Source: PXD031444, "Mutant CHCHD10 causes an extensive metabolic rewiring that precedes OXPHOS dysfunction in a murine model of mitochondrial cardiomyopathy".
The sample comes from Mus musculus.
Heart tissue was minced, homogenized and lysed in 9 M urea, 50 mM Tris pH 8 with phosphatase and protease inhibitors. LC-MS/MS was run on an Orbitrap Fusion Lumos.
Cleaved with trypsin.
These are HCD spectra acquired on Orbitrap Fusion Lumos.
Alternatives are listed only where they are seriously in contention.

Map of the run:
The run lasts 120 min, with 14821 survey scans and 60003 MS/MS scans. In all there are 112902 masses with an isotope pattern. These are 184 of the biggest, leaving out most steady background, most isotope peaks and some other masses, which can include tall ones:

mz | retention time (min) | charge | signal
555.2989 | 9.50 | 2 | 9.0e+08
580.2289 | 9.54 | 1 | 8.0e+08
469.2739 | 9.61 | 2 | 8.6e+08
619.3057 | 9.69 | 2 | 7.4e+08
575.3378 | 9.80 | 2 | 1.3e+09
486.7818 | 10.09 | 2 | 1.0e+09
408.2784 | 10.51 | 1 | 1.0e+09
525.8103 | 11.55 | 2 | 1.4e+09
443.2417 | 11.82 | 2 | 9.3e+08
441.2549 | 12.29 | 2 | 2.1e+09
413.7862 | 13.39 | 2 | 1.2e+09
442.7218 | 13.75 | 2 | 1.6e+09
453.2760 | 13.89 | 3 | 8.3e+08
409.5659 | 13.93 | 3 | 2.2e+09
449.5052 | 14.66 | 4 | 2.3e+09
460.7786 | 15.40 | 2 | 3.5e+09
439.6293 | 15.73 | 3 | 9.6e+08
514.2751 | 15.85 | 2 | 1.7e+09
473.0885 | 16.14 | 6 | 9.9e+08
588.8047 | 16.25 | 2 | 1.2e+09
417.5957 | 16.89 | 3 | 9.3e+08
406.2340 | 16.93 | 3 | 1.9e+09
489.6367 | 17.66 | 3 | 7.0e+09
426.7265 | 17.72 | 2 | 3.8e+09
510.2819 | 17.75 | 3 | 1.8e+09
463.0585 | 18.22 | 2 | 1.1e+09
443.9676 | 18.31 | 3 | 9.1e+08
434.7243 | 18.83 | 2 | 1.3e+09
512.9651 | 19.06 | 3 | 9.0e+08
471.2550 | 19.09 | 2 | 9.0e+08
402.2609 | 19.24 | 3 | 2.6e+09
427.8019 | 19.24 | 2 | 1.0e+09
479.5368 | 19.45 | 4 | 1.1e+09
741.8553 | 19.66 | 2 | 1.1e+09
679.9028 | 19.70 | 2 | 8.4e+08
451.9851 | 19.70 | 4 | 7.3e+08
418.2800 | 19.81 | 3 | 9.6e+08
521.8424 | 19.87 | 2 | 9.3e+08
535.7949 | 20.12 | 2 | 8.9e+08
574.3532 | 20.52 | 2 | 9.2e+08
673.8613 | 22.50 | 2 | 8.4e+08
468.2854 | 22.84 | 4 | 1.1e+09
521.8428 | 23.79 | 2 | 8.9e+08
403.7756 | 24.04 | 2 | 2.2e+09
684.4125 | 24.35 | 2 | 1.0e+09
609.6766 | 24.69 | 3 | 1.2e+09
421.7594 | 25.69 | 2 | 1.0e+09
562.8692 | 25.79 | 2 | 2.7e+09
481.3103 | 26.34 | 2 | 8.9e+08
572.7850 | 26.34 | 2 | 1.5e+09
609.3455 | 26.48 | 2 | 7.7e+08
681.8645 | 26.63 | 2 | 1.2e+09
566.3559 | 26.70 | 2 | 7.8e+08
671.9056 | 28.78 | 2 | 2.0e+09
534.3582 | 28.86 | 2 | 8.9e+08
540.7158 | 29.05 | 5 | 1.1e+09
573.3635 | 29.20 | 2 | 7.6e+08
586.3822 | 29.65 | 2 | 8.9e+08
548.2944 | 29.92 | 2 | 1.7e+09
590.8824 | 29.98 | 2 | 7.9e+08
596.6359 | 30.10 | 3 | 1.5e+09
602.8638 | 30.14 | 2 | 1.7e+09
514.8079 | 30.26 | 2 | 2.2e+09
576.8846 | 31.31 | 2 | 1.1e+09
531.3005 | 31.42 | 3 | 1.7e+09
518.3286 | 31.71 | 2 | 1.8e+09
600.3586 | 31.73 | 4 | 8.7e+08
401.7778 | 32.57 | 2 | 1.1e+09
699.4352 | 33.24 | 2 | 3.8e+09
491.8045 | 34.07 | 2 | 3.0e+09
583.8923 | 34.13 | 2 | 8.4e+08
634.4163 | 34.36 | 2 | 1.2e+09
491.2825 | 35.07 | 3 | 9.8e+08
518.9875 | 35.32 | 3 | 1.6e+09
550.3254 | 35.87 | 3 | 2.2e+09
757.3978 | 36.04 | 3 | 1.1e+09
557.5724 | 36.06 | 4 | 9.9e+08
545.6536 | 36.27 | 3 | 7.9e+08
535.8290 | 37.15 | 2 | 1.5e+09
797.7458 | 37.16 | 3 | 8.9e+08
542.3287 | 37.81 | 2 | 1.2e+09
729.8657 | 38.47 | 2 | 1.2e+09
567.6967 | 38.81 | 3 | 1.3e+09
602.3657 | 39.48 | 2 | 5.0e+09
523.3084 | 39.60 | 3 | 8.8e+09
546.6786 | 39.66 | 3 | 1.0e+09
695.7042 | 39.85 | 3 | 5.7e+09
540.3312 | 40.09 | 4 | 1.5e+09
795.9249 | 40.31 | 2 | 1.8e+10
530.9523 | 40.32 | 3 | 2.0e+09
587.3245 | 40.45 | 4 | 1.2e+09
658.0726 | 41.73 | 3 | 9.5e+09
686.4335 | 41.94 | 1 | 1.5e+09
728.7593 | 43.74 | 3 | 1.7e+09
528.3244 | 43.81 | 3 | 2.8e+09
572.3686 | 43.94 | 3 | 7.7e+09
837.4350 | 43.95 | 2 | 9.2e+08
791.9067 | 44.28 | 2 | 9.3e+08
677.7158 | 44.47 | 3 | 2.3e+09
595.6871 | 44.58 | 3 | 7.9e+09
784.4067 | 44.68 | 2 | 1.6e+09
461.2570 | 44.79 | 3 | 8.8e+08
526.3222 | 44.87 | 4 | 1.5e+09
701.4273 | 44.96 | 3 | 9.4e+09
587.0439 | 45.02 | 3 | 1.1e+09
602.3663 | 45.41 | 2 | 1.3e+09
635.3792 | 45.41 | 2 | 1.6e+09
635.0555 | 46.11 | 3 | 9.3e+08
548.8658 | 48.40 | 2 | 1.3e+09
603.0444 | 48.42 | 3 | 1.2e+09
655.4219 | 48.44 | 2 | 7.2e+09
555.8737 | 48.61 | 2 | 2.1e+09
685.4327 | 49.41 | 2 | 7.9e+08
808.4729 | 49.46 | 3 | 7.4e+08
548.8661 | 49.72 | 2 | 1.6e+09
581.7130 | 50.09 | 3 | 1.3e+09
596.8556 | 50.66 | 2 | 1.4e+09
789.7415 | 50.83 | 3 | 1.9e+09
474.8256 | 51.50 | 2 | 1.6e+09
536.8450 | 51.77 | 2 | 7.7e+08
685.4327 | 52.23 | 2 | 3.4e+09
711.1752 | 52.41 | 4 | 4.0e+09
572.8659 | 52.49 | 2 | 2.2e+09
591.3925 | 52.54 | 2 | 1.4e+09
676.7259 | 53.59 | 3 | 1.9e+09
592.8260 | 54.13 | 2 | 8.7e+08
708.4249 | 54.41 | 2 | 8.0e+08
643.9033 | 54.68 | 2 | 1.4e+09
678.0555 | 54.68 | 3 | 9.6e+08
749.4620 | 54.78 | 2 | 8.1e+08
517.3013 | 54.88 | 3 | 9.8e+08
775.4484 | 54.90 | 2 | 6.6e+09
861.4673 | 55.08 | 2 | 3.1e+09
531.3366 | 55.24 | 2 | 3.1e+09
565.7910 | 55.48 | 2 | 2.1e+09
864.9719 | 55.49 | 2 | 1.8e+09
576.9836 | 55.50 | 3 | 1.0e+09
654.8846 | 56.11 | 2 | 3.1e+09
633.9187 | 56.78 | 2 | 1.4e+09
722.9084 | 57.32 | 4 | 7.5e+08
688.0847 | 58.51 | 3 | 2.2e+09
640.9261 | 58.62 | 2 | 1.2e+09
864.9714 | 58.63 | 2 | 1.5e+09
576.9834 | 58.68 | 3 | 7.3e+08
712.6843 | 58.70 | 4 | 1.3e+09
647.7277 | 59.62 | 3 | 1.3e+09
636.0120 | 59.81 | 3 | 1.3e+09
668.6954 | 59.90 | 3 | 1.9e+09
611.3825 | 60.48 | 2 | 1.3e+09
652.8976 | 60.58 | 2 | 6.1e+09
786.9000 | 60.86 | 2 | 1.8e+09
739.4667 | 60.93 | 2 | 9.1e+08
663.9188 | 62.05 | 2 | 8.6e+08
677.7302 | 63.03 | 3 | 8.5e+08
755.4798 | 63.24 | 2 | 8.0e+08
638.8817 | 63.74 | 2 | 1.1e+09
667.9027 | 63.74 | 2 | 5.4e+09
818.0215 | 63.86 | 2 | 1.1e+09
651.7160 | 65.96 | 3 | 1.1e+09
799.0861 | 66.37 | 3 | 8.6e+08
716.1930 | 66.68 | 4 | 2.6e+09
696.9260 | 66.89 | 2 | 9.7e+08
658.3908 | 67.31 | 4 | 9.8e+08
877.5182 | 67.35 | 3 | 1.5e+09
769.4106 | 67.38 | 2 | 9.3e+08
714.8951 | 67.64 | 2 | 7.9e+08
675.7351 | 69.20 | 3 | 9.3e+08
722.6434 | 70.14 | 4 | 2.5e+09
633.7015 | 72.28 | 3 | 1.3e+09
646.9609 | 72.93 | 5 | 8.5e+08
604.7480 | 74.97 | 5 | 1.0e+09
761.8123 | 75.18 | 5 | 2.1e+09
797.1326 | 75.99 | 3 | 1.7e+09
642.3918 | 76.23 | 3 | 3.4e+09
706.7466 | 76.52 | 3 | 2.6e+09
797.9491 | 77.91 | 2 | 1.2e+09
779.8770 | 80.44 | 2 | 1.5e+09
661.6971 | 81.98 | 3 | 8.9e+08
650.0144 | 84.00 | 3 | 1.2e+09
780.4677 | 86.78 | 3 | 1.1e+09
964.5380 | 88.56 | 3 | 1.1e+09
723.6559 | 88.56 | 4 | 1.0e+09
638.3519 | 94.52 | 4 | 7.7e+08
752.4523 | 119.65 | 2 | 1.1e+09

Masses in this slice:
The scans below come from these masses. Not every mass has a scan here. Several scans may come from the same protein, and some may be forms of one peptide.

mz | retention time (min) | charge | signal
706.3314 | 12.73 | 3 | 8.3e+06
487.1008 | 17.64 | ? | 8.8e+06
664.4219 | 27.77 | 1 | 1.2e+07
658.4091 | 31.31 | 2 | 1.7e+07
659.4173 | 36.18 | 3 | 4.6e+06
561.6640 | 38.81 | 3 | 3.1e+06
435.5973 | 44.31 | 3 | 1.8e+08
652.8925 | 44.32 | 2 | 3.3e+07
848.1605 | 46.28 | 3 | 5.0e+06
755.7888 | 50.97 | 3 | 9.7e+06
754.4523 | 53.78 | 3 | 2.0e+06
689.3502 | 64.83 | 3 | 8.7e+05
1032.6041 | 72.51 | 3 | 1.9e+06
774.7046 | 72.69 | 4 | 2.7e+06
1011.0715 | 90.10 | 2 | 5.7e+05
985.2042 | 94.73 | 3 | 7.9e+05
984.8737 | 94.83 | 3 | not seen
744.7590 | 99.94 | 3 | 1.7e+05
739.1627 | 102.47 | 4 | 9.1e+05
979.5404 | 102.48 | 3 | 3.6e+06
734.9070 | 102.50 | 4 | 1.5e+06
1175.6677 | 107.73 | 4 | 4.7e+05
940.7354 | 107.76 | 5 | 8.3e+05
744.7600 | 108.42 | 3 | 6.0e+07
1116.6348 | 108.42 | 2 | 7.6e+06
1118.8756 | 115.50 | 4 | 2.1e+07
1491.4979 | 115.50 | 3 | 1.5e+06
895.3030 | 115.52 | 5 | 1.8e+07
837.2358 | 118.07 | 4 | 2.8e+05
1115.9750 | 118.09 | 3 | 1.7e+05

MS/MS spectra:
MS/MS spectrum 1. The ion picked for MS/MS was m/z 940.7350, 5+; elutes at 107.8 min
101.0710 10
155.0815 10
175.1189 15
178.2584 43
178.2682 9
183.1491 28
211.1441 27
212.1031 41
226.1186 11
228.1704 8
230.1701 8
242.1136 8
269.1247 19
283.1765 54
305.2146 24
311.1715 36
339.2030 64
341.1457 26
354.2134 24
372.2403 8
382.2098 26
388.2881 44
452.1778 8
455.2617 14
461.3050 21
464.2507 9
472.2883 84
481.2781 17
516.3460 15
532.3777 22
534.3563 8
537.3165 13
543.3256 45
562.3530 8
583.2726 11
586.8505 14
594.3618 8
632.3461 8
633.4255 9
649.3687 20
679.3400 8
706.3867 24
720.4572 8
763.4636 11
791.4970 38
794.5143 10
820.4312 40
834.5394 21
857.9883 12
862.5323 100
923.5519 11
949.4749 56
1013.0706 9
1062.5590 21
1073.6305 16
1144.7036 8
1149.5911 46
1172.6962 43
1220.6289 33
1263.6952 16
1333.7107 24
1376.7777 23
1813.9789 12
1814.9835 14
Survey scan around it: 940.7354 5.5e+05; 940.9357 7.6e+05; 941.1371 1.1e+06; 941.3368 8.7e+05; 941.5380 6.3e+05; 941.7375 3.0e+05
Leading candidate: VK(tmtpro)TSAAPGGVPLQPQDLEFTK(tmtpro)LPNGLVIASLENYAPLSR, probability 0.90
Protein: Cytochrome b-c1 complex subunit 2, mitochondrial (Uqcrc2, Q9DB77)
Identified fragments: y1 175.12, y4 472.29, y5 543.33, y6 706.39, y7 820.43, y8 949.47, y9 1062.56, y10 1149.59, y11 1220.63, y12 1333.71, y17 1813.98, b2 532.38, b3 633.43, b4 720.46, b5 791.50, b6 862.53, b9 1073.63, b9²⁺ 537.32, b10 1172.70, b10²⁺ 586.85, y4-NH3 455.26, a6 834.54, a10 1144.70, internal PG 155.08, internal PL-CO 183.15, internal PL 211.14, internal PN 212.10, internal QP 226.12, internal PNG 269.12, internal PGGV 311.17, internal PLQ 339.20, internal PQD 341.15, internal LPNG 382.21, internal PNGLV 481.28, internal K(tmtpro)T-H2O 516.35, internal K(tmtpro)T 534.36, internal PQDLE 583.27, internal PNGLVI 594.36, internal PLQPQD 679.34, internal FTK(tmtpro)L 794.51, immonium Q 101.07, whole tag 305.21, y17+i 1814.98

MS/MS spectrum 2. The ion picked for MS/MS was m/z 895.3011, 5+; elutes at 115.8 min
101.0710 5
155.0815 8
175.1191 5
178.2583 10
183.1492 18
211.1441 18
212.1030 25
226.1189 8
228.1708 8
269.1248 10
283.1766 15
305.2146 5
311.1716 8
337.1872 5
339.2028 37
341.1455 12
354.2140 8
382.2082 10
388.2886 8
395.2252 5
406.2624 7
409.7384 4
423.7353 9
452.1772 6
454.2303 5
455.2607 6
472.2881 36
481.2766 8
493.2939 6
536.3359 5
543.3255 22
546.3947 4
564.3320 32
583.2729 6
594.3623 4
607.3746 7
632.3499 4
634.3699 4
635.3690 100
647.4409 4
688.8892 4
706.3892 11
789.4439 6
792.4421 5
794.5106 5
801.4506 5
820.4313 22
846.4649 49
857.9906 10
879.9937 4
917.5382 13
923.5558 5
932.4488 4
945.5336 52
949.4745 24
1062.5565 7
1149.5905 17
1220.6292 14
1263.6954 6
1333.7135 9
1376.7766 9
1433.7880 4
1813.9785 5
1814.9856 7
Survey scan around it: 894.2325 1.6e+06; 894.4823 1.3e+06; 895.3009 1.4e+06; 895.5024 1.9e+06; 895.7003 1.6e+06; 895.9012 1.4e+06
Relative to scan 1, the neutral mass is about 227.17 Da lighter. The peaks in common include scan 1's y6, y7, y8, y9, y10, y11, y12 and y17. Shifted by that mass: that scan's b3 to 406.26 (b1 here), b4 to 493.29 (b2 here), b5 to 564.33 (b3 here), b6 to 635.37 (b4 here), b9 to 846.46 (b7 here).
Leading candidate: (tmtpro)-TSAAPGGVPLQPQDLEFTK(tmtpro)LPNGLVIASLENYAPLSR, probability 0.99
Protein: Cytochrome b-c1 complex subunit 2, mitochondrial (Uqcrc2, Q9DB77)
Identified fragments: y1 175.12, y4 472.29, y5 543.33, y6 706.39, y7 820.43, y8 949.47, y9 1062.56, y10 1149.59, y11 1220.63, y12 1333.71, y17 1813.98, b1 406.26, b2 493.29, b3 564.33, b4 635.37, b6 789.44, b7 846.46, b8 945.53, y4-NH3 455.26, y8-NH3 932.45, a3 536.34, a4 607.37, a8 917.54, internal PG 155.08, internal PL-CO 183.15, internal PL 211.14, internal PN 212.10, internal QP 226.12, internal PNG 269.12, internal PGGV 311.17, internal PLQ 339.20, internal PQD 341.15, internal LPNG 382.21, internal PQDL 454.23, internal PNGLV 481.28, internal K(tmtpro)L 546.39, internal PQDLE 583.27, internal PNGLVI 594.36, internal TK(tmtpro)L 647.44, internal FTK(tmtpro)L 794.51, immonium Q 101.07, whole tag 305.21, y17+i 1814.99

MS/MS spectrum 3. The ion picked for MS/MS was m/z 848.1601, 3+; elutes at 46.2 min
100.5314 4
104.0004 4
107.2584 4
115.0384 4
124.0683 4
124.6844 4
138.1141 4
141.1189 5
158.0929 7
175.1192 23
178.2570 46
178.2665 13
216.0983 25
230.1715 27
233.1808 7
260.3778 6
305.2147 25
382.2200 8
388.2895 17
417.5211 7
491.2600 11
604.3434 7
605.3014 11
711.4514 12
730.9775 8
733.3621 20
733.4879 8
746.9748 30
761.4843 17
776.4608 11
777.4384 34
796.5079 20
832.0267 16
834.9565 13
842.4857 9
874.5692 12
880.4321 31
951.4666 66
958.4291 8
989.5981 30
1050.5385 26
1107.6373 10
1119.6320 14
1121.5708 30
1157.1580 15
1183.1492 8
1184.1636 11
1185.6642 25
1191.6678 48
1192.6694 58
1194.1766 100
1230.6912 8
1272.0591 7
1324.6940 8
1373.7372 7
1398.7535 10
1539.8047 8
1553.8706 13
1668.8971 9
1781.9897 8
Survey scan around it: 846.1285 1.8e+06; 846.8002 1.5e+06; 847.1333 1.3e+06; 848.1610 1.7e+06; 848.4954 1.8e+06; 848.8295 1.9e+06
Leading candidate: SQLK(tmtpro)IDK(tmtpro)AVAFQNSQTR, probability 0.99
Protein: Cytochrome b-c1 complex subunit 2, mitochondrial (Uqcrc2, Q9DB77)
Identified fragments: y1 175.12, y4 491.26, y5 605.30, y6 733.36, y7 880.43, y8 951.47, y9 1050.54, y10 1121.57, y11 1553.87, y11²⁺ 777.44, y12 1668.90, y12²⁺ 834.96, y13 1781.99, y14²⁺ 1107.64, y15³⁺ 776.46, b2 216.10, b4 761.48, b5 874.57, b6 989.60, b7²⁺ 711.45, b8²⁺ 746.97, b9²⁺ 796.51, b10²⁺ 832.03, y1-NH3 158.09, a4 733.49, parent-NH3³⁺ 842.49, whole tag 305.21

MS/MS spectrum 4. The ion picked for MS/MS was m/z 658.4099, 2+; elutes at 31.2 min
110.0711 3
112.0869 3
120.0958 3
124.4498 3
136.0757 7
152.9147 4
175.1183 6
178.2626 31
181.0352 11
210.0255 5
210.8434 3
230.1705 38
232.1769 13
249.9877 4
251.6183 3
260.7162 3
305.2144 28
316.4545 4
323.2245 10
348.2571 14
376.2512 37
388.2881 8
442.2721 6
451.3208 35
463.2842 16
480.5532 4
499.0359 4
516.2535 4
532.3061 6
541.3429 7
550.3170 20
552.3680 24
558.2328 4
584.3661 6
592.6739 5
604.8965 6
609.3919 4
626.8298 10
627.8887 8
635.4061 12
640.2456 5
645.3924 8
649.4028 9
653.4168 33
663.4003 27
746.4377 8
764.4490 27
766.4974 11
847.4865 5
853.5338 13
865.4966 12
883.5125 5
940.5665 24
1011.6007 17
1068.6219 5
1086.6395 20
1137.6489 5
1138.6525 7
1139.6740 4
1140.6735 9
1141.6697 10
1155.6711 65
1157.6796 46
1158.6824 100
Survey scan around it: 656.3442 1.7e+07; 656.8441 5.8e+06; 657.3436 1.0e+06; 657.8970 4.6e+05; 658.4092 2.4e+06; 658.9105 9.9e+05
Leading candidate: (tmtpro)-ASSLTTK(tmtpro), probability 0.99
Protein: Cytochrome b-c1 complex subunit 2, mitochondrial (Uqcrc2, Q9DB77)
Identified fragments: y1 451.32, y2 552.37, y3 653.42, y4 766.50, y5 853.53, y6 940.57, b1 376.25, b2 463.28, b3 550.32, b4 663.40, b5 764.45, b6 865.50, y3-H2O 635.41, b3-H2O 532.31, b4-H2O 645.39, b5-H2O 746.44, b6-H2O 847.49, a1 348.26, parent-H2O²⁺ 649.40, whole tag 305.21

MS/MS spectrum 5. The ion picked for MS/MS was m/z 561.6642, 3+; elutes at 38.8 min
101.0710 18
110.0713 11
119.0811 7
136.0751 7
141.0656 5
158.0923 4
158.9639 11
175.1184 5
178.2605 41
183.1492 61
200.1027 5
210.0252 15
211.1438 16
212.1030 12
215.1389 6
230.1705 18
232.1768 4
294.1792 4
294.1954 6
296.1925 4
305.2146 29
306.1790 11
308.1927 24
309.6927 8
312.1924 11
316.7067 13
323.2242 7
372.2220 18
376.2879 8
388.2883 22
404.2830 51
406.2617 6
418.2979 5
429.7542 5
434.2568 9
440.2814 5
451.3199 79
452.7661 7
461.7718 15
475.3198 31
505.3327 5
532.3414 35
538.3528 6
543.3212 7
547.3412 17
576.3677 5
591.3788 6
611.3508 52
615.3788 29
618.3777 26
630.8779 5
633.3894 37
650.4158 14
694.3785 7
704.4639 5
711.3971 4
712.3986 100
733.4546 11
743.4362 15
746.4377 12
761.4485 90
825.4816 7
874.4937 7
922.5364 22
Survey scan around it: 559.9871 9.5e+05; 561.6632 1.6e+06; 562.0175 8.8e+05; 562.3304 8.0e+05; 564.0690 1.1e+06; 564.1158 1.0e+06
Leading candidate: (tmtpro)-VAGTQPITC(cam)K(tmtpro), probability 0.99
Protein: Myosin light chain kinase, smooth muscle (Mylk, Q6PDN3)
Identified fragments: y1 451.32, y2 611.35, y2²⁺ 306.18, y3 712.40, y4 825.48, y5 922.54, y5²⁺ 461.77, b1 404.28, b2 475.32, b3 532.34, b4 633.39, b5 761.45, y5-H2O²⁺ 452.77, b4-H2O 615.38, b5-H2O 743.44, a1 376.29, a5 733.45, internal PI-CO 183.15, internal PI 211.14, internal IT 215.14, internal PIT-H2O 294.18, internal PIT 312.19, immonium Q 101.07, whole tag 305.21

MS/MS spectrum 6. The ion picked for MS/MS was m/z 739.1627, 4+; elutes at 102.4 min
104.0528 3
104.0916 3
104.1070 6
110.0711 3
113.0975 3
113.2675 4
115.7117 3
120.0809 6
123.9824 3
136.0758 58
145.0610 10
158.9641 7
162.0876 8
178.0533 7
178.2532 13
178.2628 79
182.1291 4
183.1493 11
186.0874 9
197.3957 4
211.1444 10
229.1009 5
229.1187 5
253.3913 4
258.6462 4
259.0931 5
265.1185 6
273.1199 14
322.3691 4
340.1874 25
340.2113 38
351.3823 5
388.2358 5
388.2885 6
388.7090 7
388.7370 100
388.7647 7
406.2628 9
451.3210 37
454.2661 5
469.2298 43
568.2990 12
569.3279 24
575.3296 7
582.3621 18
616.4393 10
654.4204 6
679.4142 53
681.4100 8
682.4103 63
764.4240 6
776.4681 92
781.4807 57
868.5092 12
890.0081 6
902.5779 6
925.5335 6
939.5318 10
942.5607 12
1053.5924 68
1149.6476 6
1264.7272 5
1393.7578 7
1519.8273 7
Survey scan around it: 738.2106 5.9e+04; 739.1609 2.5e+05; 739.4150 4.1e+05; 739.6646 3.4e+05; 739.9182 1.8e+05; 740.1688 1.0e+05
Leading candidate: (tmtpro)-TYLVSGQP(ox)LEEVITYYPPMK(tmtpro) with an M+1 precursor, probability 0.65
Protein: Prostaglandin E synthase 2 (Ptges2, Q8BWM0), if the peptide is right
Identified fragments: y1 451.32, y2 582.36, y3 679.41, y3²⁺ 340.21, y4 776.47, y4²⁺ 388.74, y5 939.53, b1 406.26, b2 569.33, b3 682.41, b4 781.48, b5 868.51, b6 925.53, b7 1053.59, a3 654.42, internal SG 145.06, internal GQ 186.09, internal PM 229.10, internal EV 229.12, internal EE 259.09, internal TY 265.12, internal SGQ 273.12, immonium M 104.05, immonium Y 136.08

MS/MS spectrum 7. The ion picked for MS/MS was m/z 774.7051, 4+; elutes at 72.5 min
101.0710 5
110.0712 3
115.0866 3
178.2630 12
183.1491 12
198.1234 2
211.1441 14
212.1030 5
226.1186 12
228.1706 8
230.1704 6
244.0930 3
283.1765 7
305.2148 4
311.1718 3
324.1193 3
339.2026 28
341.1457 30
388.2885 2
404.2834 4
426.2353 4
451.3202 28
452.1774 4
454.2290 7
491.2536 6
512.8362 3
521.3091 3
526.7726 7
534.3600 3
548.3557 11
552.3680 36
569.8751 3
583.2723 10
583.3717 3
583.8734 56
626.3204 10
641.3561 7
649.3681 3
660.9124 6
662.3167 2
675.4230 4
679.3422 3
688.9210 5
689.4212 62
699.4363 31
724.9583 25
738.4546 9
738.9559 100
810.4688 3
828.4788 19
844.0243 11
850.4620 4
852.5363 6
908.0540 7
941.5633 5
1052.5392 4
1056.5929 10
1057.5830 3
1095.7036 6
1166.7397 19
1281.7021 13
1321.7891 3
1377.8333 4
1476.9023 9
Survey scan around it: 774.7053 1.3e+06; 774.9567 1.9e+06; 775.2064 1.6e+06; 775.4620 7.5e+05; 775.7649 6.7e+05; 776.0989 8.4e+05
Leading candidate: (tmtpro)-VK(tmtpro)TSAAPGGVPLQPQDLEFTK(tmtpro), probability 0.99
Protein: Cytochrome b-c1 complex subunit 2, mitochondrial (Uqcrc2, Q9DB77)
Identified fragments: y1 451.32, y2 552.37, y3 699.44, y4 828.48, y5 941.56, y6 1056.59, y8 1281.70, y8²⁺ 641.36, b1 404.28, b4²⁺ 512.84, b5 1095.70, b5²⁺ 548.36, b6 1166.74, b6²⁺ 583.87, b8²⁺ 660.91, b9 1377.83, b9²⁺ 689.42, b10 1476.90, b10²⁺ 738.96, b12²⁺ 844.02, b13²⁺ 908.05, y2-H2O 534.36, y4-H2O 810.47, internal PL-CO 183.15, internal QP-CO 198.12, internal PL 211.14, internal PGG 212.10, internal QP 226.12, internal QD 244.09, internal PGGV 311.17, internal PLQ 339.20, internal PQD 341.15, internal PQDL 454.23, internal LEFT 491.25, internal PGGVPL 521.31, internal PQDLE 583.27, internal PLQPQD 679.34, immonium Q 101.07, whole tag 305.21

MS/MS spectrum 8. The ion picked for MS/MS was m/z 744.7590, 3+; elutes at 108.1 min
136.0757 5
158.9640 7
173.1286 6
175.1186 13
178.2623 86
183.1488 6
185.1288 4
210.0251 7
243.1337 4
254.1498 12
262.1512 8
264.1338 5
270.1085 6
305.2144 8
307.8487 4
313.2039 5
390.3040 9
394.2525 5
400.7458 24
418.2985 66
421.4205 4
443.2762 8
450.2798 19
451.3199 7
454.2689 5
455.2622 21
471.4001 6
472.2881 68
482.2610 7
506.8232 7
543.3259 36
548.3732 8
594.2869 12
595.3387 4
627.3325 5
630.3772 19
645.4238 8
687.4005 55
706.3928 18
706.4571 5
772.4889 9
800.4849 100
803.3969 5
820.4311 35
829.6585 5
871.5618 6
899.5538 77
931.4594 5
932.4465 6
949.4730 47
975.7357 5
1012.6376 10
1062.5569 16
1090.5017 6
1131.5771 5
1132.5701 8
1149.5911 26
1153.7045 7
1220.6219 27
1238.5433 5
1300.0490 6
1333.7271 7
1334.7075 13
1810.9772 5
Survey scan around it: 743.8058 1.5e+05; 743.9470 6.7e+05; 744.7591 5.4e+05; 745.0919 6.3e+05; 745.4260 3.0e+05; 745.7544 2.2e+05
Against scan 2, the neutral mass is about 2240.21 Da lighter. Recurring here: that scan's y4, y5, y6, y7, y8, y9, y10 and y11.
Leading candidate: (tmtpro)-LPN(deam)GLVIASLENYAPLSR, probability 0.98
Protein: Cytochrome b-c1 complex subunit 2, mitochondrial (Uqcrc2, Q9DB77)
Identified fragments: y1 175.12, y2 262.15, y4 472.29, y5 543.33, y6 706.39, y7 820.43, y8 949.47, y9 1062.56, y10 1149.59, y11 1220.62, b1 418.30, b3 630.38, b4 687.40, b5 800.48, b6 899.55, b7 1012.64, y4-NH3 455.26, y8-H2O 931.46, y8-NH3 932.45, y10-H2O 1131.58, y10-NH3 1132.57, a1 390.30, a5 772.49, a6 871.56, internal IA 185.13, internal LE 243.13, internal PN(deam)G 270.11, internal PN(deam)GLV 482.26, immonium Y 136.08, whole tag 305.21

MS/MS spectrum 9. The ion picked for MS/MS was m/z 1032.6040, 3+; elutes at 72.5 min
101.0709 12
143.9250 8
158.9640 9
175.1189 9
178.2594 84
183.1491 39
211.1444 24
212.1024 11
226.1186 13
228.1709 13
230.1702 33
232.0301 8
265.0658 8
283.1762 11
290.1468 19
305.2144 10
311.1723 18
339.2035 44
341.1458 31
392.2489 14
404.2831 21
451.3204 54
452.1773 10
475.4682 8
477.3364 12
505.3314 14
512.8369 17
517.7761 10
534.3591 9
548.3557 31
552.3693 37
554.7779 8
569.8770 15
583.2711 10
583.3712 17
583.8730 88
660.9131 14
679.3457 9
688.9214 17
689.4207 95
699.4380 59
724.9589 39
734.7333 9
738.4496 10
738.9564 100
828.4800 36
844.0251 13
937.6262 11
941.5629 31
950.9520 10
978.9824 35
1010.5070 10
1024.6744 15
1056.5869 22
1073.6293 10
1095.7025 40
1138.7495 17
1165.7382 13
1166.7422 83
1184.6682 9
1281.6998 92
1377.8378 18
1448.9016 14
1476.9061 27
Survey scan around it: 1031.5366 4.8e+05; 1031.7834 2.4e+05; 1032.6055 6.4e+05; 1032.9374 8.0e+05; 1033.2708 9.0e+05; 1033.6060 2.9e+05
Same neutral mass as scan 7, in a different charge state and at about the same time. Recurring here: that scan's b12²⁺, y1, y2, y3, y4, y5, y6 and y8.
Leading candidate: (tmtpro)-VK(tmtpro)TSAAPGGVPLQPQDLEFTK(tmtpro), probability 0.99
Protein: Cytochrome b-c1 complex subunit 2, mitochondrial (Uqcrc2, Q9DB77)
Identified fragments: y1 451.32, y2 552.37, y3 699.44, y4 828.48, y5 941.56, y6 1056.59, y8 1281.70, b1 404.28, b3 937.63, b4 1024.67, b4²⁺ 512.84, b5 1095.70, b5²⁺ 548.36, b6 1166.74, b6²⁺ 583.87, b8²⁺ 660.91, b9 1377.84, b9²⁺ 689.42, b10 1476.91, b10²⁺ 738.96, b12²⁺ 844.03, y2-H2O 534.36, a6 1138.75, a10 1448.90, internal PL-CO 183.15, internal PL 211.14, internal PGG 212.10, internal QP 226.12, internal PGGV 311.17, internal PLQ 339.20, internal PQD 341.15, internal PQDLE 583.27, internal PLQPQD 679.35, immonium Q 101.07, whole tag 305.21

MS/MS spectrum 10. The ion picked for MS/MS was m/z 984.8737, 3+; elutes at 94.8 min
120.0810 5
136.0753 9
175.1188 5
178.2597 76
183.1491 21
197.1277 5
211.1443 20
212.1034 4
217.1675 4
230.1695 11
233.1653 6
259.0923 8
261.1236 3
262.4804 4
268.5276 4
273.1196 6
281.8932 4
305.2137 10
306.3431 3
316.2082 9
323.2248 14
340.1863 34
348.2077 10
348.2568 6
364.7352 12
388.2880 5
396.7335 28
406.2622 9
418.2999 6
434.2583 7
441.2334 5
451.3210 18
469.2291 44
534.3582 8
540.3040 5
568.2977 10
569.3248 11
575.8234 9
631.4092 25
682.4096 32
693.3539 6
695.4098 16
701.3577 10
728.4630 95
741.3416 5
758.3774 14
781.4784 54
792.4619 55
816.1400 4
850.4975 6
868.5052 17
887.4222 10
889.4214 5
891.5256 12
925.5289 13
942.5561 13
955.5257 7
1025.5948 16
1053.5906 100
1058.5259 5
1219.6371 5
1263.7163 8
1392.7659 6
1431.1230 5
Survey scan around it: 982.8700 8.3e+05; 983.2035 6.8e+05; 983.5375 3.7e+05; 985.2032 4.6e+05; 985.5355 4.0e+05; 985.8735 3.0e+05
Leading candidate: (tmtpro)-TYLVSGQPLEEVITYYPPM(ox)K(tmtpro), probability 0.99
Protein: Prostaglandin E synthase 2 (Ptges2, Q8BWM0)
Identified fragments: y1 451.32, y3 695.41, y3²⁺ 348.21, y4 792.46, y4²⁺ 396.73, y5 955.53, y7 1219.64, b1 406.26, b2 569.32, b3 682.41, b4 781.48, b5 868.51, b6 925.53, b7 1053.59, b9 1263.72, b10 1392.77, y2-CH4SO 534.36, y3-CH4SO 631.41, y3-CH4SO²⁺ 316.21, y4-CH4SO 728.46, y4-CH4SO²⁺ 364.74, y5-CH4SO 891.53, b5-H2O 850.50, a7 1025.59, internal PL-CO 183.15, internal PL 211.14, internal EE 259.09, internal YP 261.12, internal SGQ 273.12, internal PLE 340.19, internal PLEE 469.23, internal PLEEV 568.30, immonium Y 136.08, whole tag 305.21

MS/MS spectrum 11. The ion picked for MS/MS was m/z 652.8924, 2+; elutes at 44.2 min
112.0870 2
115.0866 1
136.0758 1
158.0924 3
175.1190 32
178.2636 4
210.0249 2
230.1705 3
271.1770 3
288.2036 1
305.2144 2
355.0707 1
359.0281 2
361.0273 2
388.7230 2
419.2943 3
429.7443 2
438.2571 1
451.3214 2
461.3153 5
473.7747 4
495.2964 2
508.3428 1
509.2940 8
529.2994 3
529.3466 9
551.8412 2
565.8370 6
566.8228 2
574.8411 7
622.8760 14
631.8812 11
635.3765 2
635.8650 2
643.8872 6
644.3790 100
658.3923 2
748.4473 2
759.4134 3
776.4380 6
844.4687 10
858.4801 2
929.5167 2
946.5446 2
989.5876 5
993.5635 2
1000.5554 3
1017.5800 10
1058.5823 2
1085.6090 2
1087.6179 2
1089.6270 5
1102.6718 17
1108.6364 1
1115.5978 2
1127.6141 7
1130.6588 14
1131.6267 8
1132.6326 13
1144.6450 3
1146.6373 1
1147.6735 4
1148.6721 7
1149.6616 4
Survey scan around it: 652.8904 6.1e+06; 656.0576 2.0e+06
Leading candidate: (tmtpro)-RWEVAALR, probability 0.99
Protein: Cytochrome b-c1 complex subunit 2, mitochondrial (Uqcrc2, Q9DB77)
Identified fragments: y1 175.12, y2 288.20, y5 529.35, y6 658.39, y7 844.47, b1 461.32, b3 776.44, b4²⁺ 438.26, b5 946.54, b5²⁺ 473.77, b6 1017.58, b6²⁺ 509.29, b7 1130.66, b7²⁺ 565.84, y1-NH3 158.09, y2-NH3 271.18, b3-NH3 759.41, b4-NH3 858.48, b4-NH3²⁺ 429.74, b5-NH3 929.52, b6-NH3 1000.56, a3 748.45, a6 989.59, a7 1102.67, parent-H2O²⁺ 643.89, parent-NH3²⁺ 644.38, immonium R-NH3 112.09, whole tag 305.21

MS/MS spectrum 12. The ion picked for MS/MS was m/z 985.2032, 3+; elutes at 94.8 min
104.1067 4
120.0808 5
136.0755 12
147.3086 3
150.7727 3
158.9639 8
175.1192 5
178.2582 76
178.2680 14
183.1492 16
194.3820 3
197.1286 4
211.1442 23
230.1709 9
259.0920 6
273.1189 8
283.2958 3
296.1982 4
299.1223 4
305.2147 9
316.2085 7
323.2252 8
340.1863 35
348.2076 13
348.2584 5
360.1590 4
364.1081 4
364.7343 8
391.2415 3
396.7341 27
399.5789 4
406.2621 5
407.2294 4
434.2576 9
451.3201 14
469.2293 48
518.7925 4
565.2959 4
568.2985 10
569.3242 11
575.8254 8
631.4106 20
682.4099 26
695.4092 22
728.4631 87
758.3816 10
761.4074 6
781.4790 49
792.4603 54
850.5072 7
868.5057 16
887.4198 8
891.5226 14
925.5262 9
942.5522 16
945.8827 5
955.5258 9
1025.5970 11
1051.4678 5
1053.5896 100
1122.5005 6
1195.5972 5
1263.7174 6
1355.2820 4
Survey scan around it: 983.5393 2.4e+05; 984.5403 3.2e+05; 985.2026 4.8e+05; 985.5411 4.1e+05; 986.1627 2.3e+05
Leading candidate: (tmtpro)-TYLVSGQPLEEVITYYPPM(ox)K(tmtpro) with an M+1 precursor, probability 0.95
Protein: Prostaglandin E synthase 2 (Ptges2, Q8BWM0)
Identified fragments: y1 451.32, y3 695.41, y3²⁺ 348.21, y4 792.46, y4²⁺ 396.73, y5 955.53, b1 406.26, b2 569.32, b3 682.41, b4 781.48, b5 868.51, b6 925.53, b7 1053.59, b9 1263.72, y3-CH4SO 631.41, y3-CH4SO²⁺ 316.21, y4-CH4SO 728.46, y4-CH4SO²⁺ 364.73, y5-CH4SO 891.52, b5-H2O 850.51, a7 1025.60, internal PL-CO 183.15, internal PL 211.14, internal EE 259.09, internal SGQ 273.12, internal PLE 340.19, internal PLEE 469.23, internal PLEEV 568.30, immonium Y 136.08, whole tag 305.21

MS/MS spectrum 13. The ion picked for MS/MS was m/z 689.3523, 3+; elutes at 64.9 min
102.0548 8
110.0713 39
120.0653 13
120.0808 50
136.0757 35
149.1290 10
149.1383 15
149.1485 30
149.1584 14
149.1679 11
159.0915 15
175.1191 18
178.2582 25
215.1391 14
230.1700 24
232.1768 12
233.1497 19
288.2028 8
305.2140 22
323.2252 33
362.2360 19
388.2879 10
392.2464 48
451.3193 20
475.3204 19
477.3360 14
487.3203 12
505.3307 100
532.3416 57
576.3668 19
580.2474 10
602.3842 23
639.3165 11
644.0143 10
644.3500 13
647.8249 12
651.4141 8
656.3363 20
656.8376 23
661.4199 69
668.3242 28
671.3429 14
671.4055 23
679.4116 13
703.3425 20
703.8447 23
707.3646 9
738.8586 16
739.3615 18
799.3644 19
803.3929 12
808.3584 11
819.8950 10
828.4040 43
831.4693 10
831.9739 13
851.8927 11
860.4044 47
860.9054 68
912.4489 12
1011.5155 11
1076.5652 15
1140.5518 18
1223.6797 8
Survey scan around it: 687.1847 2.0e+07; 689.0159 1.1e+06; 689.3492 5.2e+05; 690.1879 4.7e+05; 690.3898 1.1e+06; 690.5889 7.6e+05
Leading candidate: (tmtpro)-SM(ox)EMLVEHQAQDILT with an M+1 precursor, probability 0.95
Protein: 26S proteasome non-ATPase regulatory subunit 13 (Psmd13, Q9WVJ2)
Identified fragments: y1 120.07, y2 233.15, b1 392.25, b3 668.32, b4 799.36, b5 912.45, b6 1011.52, b7 1140.55, b8²⁺ 639.32, b9²⁺ 703.34, b10²⁺ 738.86, b12²⁺ 860.40, y1-H2O 102.05, y2-H2O 215.14, b7-CH4SO 1076.57, b12-NH3²⁺ 851.89, immonium H 110.07, whole tag 305.21, b9²⁺+i 703.84, b10²⁺+i 739.36, b12²⁺+i 860.91

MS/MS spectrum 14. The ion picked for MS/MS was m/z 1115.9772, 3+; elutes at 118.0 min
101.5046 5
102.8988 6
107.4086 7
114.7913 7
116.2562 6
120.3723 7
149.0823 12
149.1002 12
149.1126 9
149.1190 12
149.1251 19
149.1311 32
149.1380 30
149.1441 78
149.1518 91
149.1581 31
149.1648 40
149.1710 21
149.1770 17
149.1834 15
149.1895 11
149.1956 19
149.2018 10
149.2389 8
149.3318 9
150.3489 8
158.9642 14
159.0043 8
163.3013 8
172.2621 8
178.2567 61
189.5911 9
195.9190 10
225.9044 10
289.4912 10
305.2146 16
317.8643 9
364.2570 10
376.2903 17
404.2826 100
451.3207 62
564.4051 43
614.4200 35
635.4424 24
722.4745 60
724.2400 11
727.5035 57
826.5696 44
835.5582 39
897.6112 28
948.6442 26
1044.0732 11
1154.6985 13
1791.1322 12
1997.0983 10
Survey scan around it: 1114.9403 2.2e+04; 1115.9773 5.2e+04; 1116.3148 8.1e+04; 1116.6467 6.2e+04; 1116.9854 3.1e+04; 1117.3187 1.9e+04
Leading candidate: (tmtpro)-VPILVAQEGDSLQQLNDSSVIISALK(tmtpro), probability 0.90
Protein: Prostaglandin E synthase 2 (Ptges2, Q8BWM0)
Identified fragments: y1 451.32, y2 564.41, y3 635.44, y4 722.47, y5 835.56, y6 948.64, b1 404.28, b3 614.42, b4 727.50, b5 826.57, b6 897.61, a1 376.29, whole tag 305.21

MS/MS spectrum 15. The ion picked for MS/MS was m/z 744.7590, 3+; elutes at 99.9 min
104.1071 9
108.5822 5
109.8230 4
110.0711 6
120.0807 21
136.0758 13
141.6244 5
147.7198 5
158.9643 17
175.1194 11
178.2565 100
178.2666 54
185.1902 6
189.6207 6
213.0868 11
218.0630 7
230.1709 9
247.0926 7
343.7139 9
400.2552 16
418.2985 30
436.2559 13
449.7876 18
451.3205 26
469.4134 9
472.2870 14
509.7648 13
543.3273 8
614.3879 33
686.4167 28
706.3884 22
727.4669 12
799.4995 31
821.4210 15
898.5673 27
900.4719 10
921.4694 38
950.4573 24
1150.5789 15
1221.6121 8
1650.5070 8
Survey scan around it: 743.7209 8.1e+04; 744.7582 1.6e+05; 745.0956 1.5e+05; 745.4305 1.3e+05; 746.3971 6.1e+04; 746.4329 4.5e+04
Same precursor as scan 8, but 8 min earlier. A modification may sit on another residue here, which would move the fragments between the two sites. The peaks in common include scan 8's b1, y1, y4, y5 and y6.
Leading candidate: (tmtpro)-LPNGLVIASLEN(deam)YAPLSR, probability 0.99
Protein: Cytochrome b-c1 complex subunit 2, mitochondrial (Uqcrc2, Q9DB77)
Identified fragments: y1 175.12, y4 472.29, y5 543.33, y6 706.39, y7 821.42, y8 950.46, y10 1150.58, y11 1221.61, b1 418.30, b4 686.42, b5 799.50, b6 898.57, immonium Y 136.08

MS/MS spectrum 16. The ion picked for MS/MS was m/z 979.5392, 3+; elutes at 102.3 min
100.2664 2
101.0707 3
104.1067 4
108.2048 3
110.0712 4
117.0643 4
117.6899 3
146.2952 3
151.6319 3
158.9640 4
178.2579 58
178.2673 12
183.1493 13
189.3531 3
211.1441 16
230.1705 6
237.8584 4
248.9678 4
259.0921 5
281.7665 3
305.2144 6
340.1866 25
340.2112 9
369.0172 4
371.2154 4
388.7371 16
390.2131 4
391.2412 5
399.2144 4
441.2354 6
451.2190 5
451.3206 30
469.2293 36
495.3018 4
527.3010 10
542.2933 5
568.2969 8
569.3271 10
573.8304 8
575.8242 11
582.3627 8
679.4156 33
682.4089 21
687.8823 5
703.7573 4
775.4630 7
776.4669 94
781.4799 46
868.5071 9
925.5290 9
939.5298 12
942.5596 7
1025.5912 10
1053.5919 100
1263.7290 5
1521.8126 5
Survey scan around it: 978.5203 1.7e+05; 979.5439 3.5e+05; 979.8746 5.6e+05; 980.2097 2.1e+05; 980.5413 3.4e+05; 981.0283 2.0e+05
Against scan 10, the neutral mass is about 16.00 Da lighter. The peaks in common include scan 10's b2, b3, b4, b5, b6, b7, b9 and y1. Shifted by that mass, divided by the ion's charge: that scan's y3 to 679.42, y3²⁺ to 340.21, y4 to 776.47, y4²⁺ to 388.74, y5 to 939.53.
Leading candidate: (tmtpro)-TYLVSGQPLEEVITYYPPMK(tmtpro), probability 0.99
Protein: Prostaglandin E synthase 2 (Ptges2, Q8BWM0)
Identified fragments: y1 451.32, y2 582.36, y3 679.42, y3²⁺ 340.21, y4 776.47, y4²⁺ 388.74, y5 939.53, b2 569.33, b3 682.41, b4 781.48, b5 868.51, b6 925.53, b7 1053.59, b9 1263.73, b11 1521.81, a7 1025.59, internal PL-CO 183.15, internal PL 211.14, internal EE 259.09, internal PLE 340.19, internal PLEE 469.23, internal PLEEV 568.30, immonium Q 101.07, whole tag 305.21

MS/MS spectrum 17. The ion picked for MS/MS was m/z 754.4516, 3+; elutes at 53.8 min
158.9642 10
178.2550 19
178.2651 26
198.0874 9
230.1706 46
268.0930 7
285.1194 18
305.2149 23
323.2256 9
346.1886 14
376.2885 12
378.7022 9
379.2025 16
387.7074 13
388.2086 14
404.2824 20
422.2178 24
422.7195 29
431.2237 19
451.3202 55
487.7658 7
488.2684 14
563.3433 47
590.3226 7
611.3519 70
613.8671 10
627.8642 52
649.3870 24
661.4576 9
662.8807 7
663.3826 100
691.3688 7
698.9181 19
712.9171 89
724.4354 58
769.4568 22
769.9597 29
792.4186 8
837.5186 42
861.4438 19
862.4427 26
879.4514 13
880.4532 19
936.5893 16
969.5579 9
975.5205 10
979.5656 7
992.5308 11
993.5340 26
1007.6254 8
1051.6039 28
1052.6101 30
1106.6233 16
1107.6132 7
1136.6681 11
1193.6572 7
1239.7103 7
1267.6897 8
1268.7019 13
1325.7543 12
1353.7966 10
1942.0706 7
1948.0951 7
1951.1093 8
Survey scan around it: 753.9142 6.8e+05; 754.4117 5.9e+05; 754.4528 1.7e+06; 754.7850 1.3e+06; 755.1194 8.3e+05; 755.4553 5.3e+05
Leading candidate: (tmtpro)-VK(tmtpro)SSDEAVILC(cam)K(tmtpro), probability 0.99
Protein: 26S proteasome non-ATPase regulatory subunit 13 (Psmd13, Q9WVJ2)
Identified fragments: y1 451.32, y2 611.35, y3 724.44, y4 837.52, y5 936.59, y6 1007.63, y7 1136.67, b1 404.28, b5²⁺ 563.34, b6²⁺ 627.86, b7 1325.75, b7²⁺ 663.38, b8²⁺ 712.92, b9²⁺ 769.46, a1 376.29, whole tag 305.21, b9²⁺+i 769.96

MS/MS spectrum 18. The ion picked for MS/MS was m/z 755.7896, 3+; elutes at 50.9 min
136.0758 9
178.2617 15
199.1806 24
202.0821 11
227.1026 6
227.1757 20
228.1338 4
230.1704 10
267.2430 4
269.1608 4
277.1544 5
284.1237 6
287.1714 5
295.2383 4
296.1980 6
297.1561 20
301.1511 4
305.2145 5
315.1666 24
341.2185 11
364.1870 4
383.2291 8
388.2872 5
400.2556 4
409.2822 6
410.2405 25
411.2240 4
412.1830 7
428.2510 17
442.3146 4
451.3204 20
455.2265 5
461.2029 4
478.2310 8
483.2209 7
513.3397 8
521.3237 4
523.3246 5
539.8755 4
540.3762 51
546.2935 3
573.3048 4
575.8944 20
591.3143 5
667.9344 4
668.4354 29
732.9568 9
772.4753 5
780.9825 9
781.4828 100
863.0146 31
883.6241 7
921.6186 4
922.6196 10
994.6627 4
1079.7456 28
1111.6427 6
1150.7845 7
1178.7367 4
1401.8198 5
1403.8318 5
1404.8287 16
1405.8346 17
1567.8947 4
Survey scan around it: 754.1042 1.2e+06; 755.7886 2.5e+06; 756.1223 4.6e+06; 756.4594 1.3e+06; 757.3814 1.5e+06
Leading candidate: LINSLYPEGQAPVK(tmtpro)K(tmtpro), probability 0.99
Protein: Transgelin-2 (Tagln2, Q9WVA4)
Identified fragments: y1 451.32, y2 883.62, y2²⁺ 442.31, y4 1079.75, y4²⁺ 540.38, y5 1150.78, y5²⁺ 575.89, y7²⁺ 668.44, y8²⁺ 732.96, y9²⁺ 781.48, y10²⁺ 863.01, b2 227.18, b3 341.22, b4 428.25, y9-H2O²⁺ 772.48, b4-H2O 410.24, b4-NH3 411.22, b5-H2O 523.32, a2 199.18, a4 400.26, internal NS 202.08, internal PE 227.10, internal IN 228.13, internal LY 277.15, internal PEG 284.12, internal QAP 297.16, internal INS 315.17, internal SLY 364.19, internal PEGQ 412.18, internal NSLY 478.23, internal PEGQA 483.22, immonium Y 136.08, whole tag 305.21

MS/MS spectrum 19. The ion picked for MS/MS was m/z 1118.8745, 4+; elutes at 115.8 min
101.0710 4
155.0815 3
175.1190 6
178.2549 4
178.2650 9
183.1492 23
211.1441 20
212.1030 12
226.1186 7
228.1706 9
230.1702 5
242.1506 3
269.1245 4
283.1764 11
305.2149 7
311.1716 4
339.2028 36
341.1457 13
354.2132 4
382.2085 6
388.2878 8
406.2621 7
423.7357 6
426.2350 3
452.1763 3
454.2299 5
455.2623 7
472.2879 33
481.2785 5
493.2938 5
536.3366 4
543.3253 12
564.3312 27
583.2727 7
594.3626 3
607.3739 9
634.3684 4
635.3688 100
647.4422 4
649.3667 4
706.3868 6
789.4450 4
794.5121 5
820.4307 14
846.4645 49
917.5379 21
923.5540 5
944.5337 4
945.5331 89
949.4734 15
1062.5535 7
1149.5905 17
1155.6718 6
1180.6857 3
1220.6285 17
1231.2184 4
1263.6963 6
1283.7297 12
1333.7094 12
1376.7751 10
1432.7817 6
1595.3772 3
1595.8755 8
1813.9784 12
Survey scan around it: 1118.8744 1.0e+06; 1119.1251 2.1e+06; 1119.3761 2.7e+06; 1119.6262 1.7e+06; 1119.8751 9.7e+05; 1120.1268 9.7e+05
Same neutral mass as scan 2, in a different charge state and at about the same time. The peaks in common include that scan's y6, y7, y8, y9, y10, y11, y12 and y17.
Leading candidate: (tmtpro)-TSAAPGGVPLQPQDLEFTK(tmtpro)LPNGLVIASLENYAPLSR, probability 0.99
Protein: Cytochrome b-c1 complex subunit 2, mitochondrial (Uqcrc2, Q9DB77)
Identified fragments: y1 175.12, y4 472.29, y5 543.33, y6 706.39, y7 820.43, y8 949.47, y9 1062.55, y10 1149.59, y11 1220.63, y12 1333.71, y13 1432.78, y17 1813.98, y26²⁺ 1595.38, b1 406.26, b2 493.29, b3 564.33, b4 635.37, b6 789.45, b7 846.46, b8 945.53, b10 1155.67, b11 1283.73, y4-NH3 455.26, a3 536.34, a4 607.37, a8 917.54, internal PG 155.08, internal PL-CO 183.15, internal PL 211.14, internal PN 212.10, internal QP 226.12, internal LQ 242.15, internal PNG 269.12, internal PGGV 311.17, internal PLQ 339.20, internal PQD 341.15, internal LPNG 382.21, internal PQDL 454.23, internal PNGLV 481.28, internal PQDLE 583.27, internal PNGLVI 594.36, internal TK(tmtpro)L 647.44, internal FTK(tmtpro)L 794.51, immonium Q 101.07, whole tag 305.21, y26²⁺+i 1595.88

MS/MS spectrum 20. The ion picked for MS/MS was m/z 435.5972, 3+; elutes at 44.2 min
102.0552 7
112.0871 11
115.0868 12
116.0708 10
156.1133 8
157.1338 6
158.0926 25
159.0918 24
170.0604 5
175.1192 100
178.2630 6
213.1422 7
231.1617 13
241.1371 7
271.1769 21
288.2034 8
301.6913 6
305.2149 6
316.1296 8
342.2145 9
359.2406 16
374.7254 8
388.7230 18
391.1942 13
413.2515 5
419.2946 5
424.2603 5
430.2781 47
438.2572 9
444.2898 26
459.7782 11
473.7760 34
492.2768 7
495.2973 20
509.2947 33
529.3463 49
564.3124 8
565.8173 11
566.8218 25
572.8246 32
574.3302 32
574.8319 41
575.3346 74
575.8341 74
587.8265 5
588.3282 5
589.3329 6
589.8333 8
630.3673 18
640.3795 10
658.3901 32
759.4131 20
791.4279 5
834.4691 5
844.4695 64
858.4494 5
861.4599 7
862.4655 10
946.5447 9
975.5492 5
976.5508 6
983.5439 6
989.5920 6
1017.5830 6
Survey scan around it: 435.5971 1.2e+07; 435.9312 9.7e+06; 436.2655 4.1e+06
The same neutral mass as scan 11, in a different charge state and at about the same time. Shared peaks include that scan's b5²⁺, b6, b6²⁺, y1, y2, y5, y6 and y7.
Leading candidate: (tmtpro)-RWEVAALR, probability 0.99
Protein: Cytochrome b-c1 complex subunit 2, mitochondrial (Uqcrc2, Q9DB77)
Identified fragments: y1 175.12, y2 288.20, y3 359.24, y4 430.28, y5 529.35, y6 658.39, y7 844.47, b1²⁺ 231.16, b3²⁺ 388.72, b4²⁺ 438.26, b5 946.54, b5²⁺ 473.78, b6 1017.58, b6²⁺ 509.29, y1-NH3 158.09, y2-NH3 271.18, y3-NH3 342.21, y4-NH3 413.25, y6-H2O 640.38, b2-NH3 630.37, b3-NH3 759.41, a6 989.59, internal WE 316.13, immonium E 102.06, immonium R-NH3 112.09, immonium W 159.09, whole tag 305.21

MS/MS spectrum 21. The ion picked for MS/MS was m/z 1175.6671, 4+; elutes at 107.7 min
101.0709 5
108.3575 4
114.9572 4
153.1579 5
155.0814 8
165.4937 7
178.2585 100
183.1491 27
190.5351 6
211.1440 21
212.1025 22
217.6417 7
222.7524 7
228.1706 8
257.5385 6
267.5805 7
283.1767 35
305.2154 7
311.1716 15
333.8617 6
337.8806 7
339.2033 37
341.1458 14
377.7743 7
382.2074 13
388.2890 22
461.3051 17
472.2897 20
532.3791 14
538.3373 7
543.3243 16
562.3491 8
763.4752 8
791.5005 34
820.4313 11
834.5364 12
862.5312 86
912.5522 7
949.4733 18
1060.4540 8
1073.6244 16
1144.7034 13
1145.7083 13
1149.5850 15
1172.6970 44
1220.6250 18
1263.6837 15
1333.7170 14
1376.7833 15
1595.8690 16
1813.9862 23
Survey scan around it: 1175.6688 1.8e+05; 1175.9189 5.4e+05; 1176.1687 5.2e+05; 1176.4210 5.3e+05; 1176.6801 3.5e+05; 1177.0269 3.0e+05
The same neutral mass as scan 1, in a different charge state and at about the same time. Recurring here: scan 1's y4, y5, y7, y8, y10, y11, y12 and y17.
Leading candidate: VK(tmtpro)TSAAPGGVPLQPQDLEFTK(tmtpro)LPNGLVIASLENYAPLSR, probability 0.90
Protein: Cytochrome b-c1 complex subunit 2, mitochondrial (Uqcrc2, Q9DB77)
Identified fragments: y4 472.29, y5 543.32, y7 820.43, y8 949.47, y10 1149.59, y11 1220.63, y12 1333.72, y17 1813.99, b2 532.38, b5 791.50, b6 862.53, b9 1073.62, b10 1172.70, a6 834.54, a10 1144.70, internal PGG 212.10, internal PGGV 311.17, internal PLQ 339.20, internal PQD 341.15, internal LPNG 382.21, immonium Q 101.07, whole tag 305.22, a10+i 1145.71

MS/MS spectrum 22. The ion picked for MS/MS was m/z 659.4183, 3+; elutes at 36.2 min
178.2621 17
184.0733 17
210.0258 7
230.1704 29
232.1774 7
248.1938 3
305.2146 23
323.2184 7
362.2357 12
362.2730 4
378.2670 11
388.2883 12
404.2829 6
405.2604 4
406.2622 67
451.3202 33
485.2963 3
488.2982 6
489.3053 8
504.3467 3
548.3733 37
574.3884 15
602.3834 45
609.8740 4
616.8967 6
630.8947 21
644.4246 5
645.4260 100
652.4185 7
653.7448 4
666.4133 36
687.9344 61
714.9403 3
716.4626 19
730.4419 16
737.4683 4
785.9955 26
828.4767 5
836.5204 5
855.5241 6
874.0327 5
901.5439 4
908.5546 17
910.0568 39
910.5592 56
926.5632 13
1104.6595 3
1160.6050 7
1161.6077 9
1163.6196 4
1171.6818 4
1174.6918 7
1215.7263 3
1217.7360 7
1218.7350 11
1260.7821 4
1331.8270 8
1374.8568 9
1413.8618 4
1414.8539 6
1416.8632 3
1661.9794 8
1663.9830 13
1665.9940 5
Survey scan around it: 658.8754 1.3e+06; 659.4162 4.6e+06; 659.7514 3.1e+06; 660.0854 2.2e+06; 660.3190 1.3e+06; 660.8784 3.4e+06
Leading candidate: (tmtpro)-TPVPEK(tmtpro)APPK(tmtpro), probability 0.99
Protein: Myosin light chain kinase, smooth muscle (Mylk, Q6PDN3)
Identified fragments: y1 451.32, y2 548.37, y3 645.43, y3²⁺ 323.22, y4 716.46, y7 1374.86, y7²⁺ 687.93, y8²⁺ 737.47, y9²⁺ 786.00, b1 406.26, b3 602.38, b5 828.48, b6 1260.78, b6²⁺ 630.89, b7 1331.83, b7²⁺ 666.41, b8²⁺ 714.94, a1 378.27, a3 574.39, parent-NH3³⁺ 653.74, internal K(tmtpro)A 504.35, internal PEK(tmtpro)A 730.44, internal PVPEK(tmtpro) 855.52, internal PVPEK(tmtpro)A 926.56, whole tag 305.21

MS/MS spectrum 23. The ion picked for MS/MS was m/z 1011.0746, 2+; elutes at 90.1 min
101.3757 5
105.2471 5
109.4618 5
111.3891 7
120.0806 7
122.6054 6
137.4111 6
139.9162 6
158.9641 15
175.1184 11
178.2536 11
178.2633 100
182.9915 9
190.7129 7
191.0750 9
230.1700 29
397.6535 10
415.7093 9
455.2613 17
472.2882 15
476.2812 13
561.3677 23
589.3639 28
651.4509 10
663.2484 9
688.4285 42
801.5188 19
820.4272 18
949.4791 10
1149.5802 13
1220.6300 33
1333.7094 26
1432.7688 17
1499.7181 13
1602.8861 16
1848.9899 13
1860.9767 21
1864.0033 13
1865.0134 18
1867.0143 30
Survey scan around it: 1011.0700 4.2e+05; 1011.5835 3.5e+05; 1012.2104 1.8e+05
Relative to scan 19, this peptide measures about 2451.33 Da lighter. Shared peaks include scan 19's y1, y4, y7, y8, y10, y11, y12 and y13.
Leading candidate: (tmtpro)-NGLVIASLENYAPLSR, probability 0.99
Protein: Cytochrome b-c1 complex subunit 2, mitochondrial (Uqcrc2, Q9DB77)
Identified fragments: y1 175.12, y4 472.29, y7 820.43, y8 949.48, y10 1149.58, y11 1220.63, y12 1333.71, y13 1432.77, y15 1602.89, b2 476.28, b3 589.36, b4 688.43, b5 801.52, y4-NH3 455.26, a3 561.37

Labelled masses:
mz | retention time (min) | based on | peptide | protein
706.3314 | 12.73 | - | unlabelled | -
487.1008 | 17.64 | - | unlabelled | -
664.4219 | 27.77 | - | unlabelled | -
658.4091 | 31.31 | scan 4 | (tmtpro)-ASSLTTK(tmtpro) | Uqcrc2
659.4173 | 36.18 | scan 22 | (tmtpro)-TPVPEK(tmtpro)APPK(tmtpro) | Mylk
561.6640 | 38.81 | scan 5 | (tmtpro)-VAGTQPITC(cam)K(tmtpro) | Mylk
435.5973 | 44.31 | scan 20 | (tmtpro)-RWEVAALR | Uqcrc2
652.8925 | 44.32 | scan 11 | (tmtpro)-RWEVAALR | Uqcrc2
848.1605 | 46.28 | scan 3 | SQLK(tmtpro)IDK(tmtpro)AVAFQNSQTR | Uqcrc2
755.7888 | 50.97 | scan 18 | LINSLYPEGQAPVK(tmtpro)K(tmtpro) | Tagln2
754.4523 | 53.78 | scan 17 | (tmtpro)-VK(tmtpro)SSDEAVILC(cam)K(tmtpro) | Psmd13
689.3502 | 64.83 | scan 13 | (tmtpro)-SM(ox)EMLVEHQAQDILT with an M+1 precursor | Psmd13
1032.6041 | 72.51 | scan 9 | (tmtpro)-VK(tmtpro)TSAAPGGVPLQPQDLEFTK(tmtpro) | Uqcrc2
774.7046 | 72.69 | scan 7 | (tmtpro)-VK(tmtpro)TSAAPGGVPLQPQDLEFTK(tmtpro) | Uqcrc2
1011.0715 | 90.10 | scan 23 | (tmtpro)-NGLVIASLENYAPLSR | Uqcrc2
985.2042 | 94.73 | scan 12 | (tmtpro)-TYLVSGQPLEEVITYYPPM(ox)K(tmtpro) with an M+1 precursor | Ptges2
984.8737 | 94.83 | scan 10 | (tmtpro)-TYLVSGQPLEEVITYYPPM(ox)K(tmtpro) | Ptges2
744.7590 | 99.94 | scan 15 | (tmtpro)-LPNGLVIASLEN(deam)YAPLSR | Uqcrc2
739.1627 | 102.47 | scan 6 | (tmtpro)-TYLVSGQP(ox)LEEVITYYPPMK(tmtpro) with an M+1 precursor (uncertain) | Ptges2, if the peptide is right
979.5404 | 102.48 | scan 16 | (tmtpro)-TYLVSGQPLEEVITYYPPMK(tmtpro) | Ptges2
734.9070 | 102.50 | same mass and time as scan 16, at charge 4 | (tmtpro)-TYLVSGQPLEEVITYYPPMK(tmtpro) | Ptges2
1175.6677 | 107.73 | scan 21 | VK(tmtpro)TSAAPGGVPLQPQDLEFTK(tmtpro)LPNGLVIASLENYAPLSR | Uqcrc2
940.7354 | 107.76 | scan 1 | VK(tmtpro)TSAAPGGVPLQPQDLEFTK(tmtpro)LPNGLVIASLENYAPLSR | Uqcrc2
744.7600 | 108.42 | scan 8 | (tmtpro)-LPN(deam)GLVIASLENYAPLSR | Uqcrc2
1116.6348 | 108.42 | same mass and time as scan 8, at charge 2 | (tmtpro)-LPN(deam)GLVIASLENYAPLSR | Uqcrc2
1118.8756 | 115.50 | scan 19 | (tmtpro)-TSAAPGGVPLQPQDLEFTK(tmtpro)LPNGLVIASLENYAPLSR | Uqcrc2
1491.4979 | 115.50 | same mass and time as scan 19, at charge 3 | (tmtpro)-TSAAPGGVPLQPQDLEFTK(tmtpro)LPNGLVIASLENYAPLSR | Uqcrc2
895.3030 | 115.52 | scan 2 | (tmtpro)-TSAAPGGVPLQPQDLEFTK(tmtpro)LPNGLVIASLENYAPLSR | Uqcrc2
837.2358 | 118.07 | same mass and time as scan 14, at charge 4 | (tmtpro)-VPILVAQEGDSLQQLNDSSVIISALK(tmtpro) | Ptges2
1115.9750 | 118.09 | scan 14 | (tmtpro)-VPILVAQEGDSLQQLNDSSVIISALK(tmtpro) | Ptges2

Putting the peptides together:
- Scans 1, 2, 3, 4, 7, 8, 9, 11, 15, 19, 20, 21 and 23: 8 peptides of Cytochrome b-c1 complex subunit 2, mitochondrial (Uqcrc2, Q9DB77). These scans cover residues 22-60, 86-92 and 148-172 of its 453 residues.
- Scans 5 and 22: 2 peptides of Myosin light chain kinase, smooth muscle (Mylk, Q6PDN3). These scans cover residues 953-962 and 1283-1292 of its 1941 residues.
- Scans 10, 12, 14 and 16: 2 peptides of Prostaglandin E synthase 2 (Ptges2, Q8BWM0). These scans cover residues 147-192 of its 384 residues. Scan 6 may belong here too.
- Scans 13 and 17: 2 peptides of 26S proteasome non-ATPase regulatory subunit 13 (Psmd13, Q9WVJ2). These scans cover residues 104-115 and 362-376 of its 376 residues.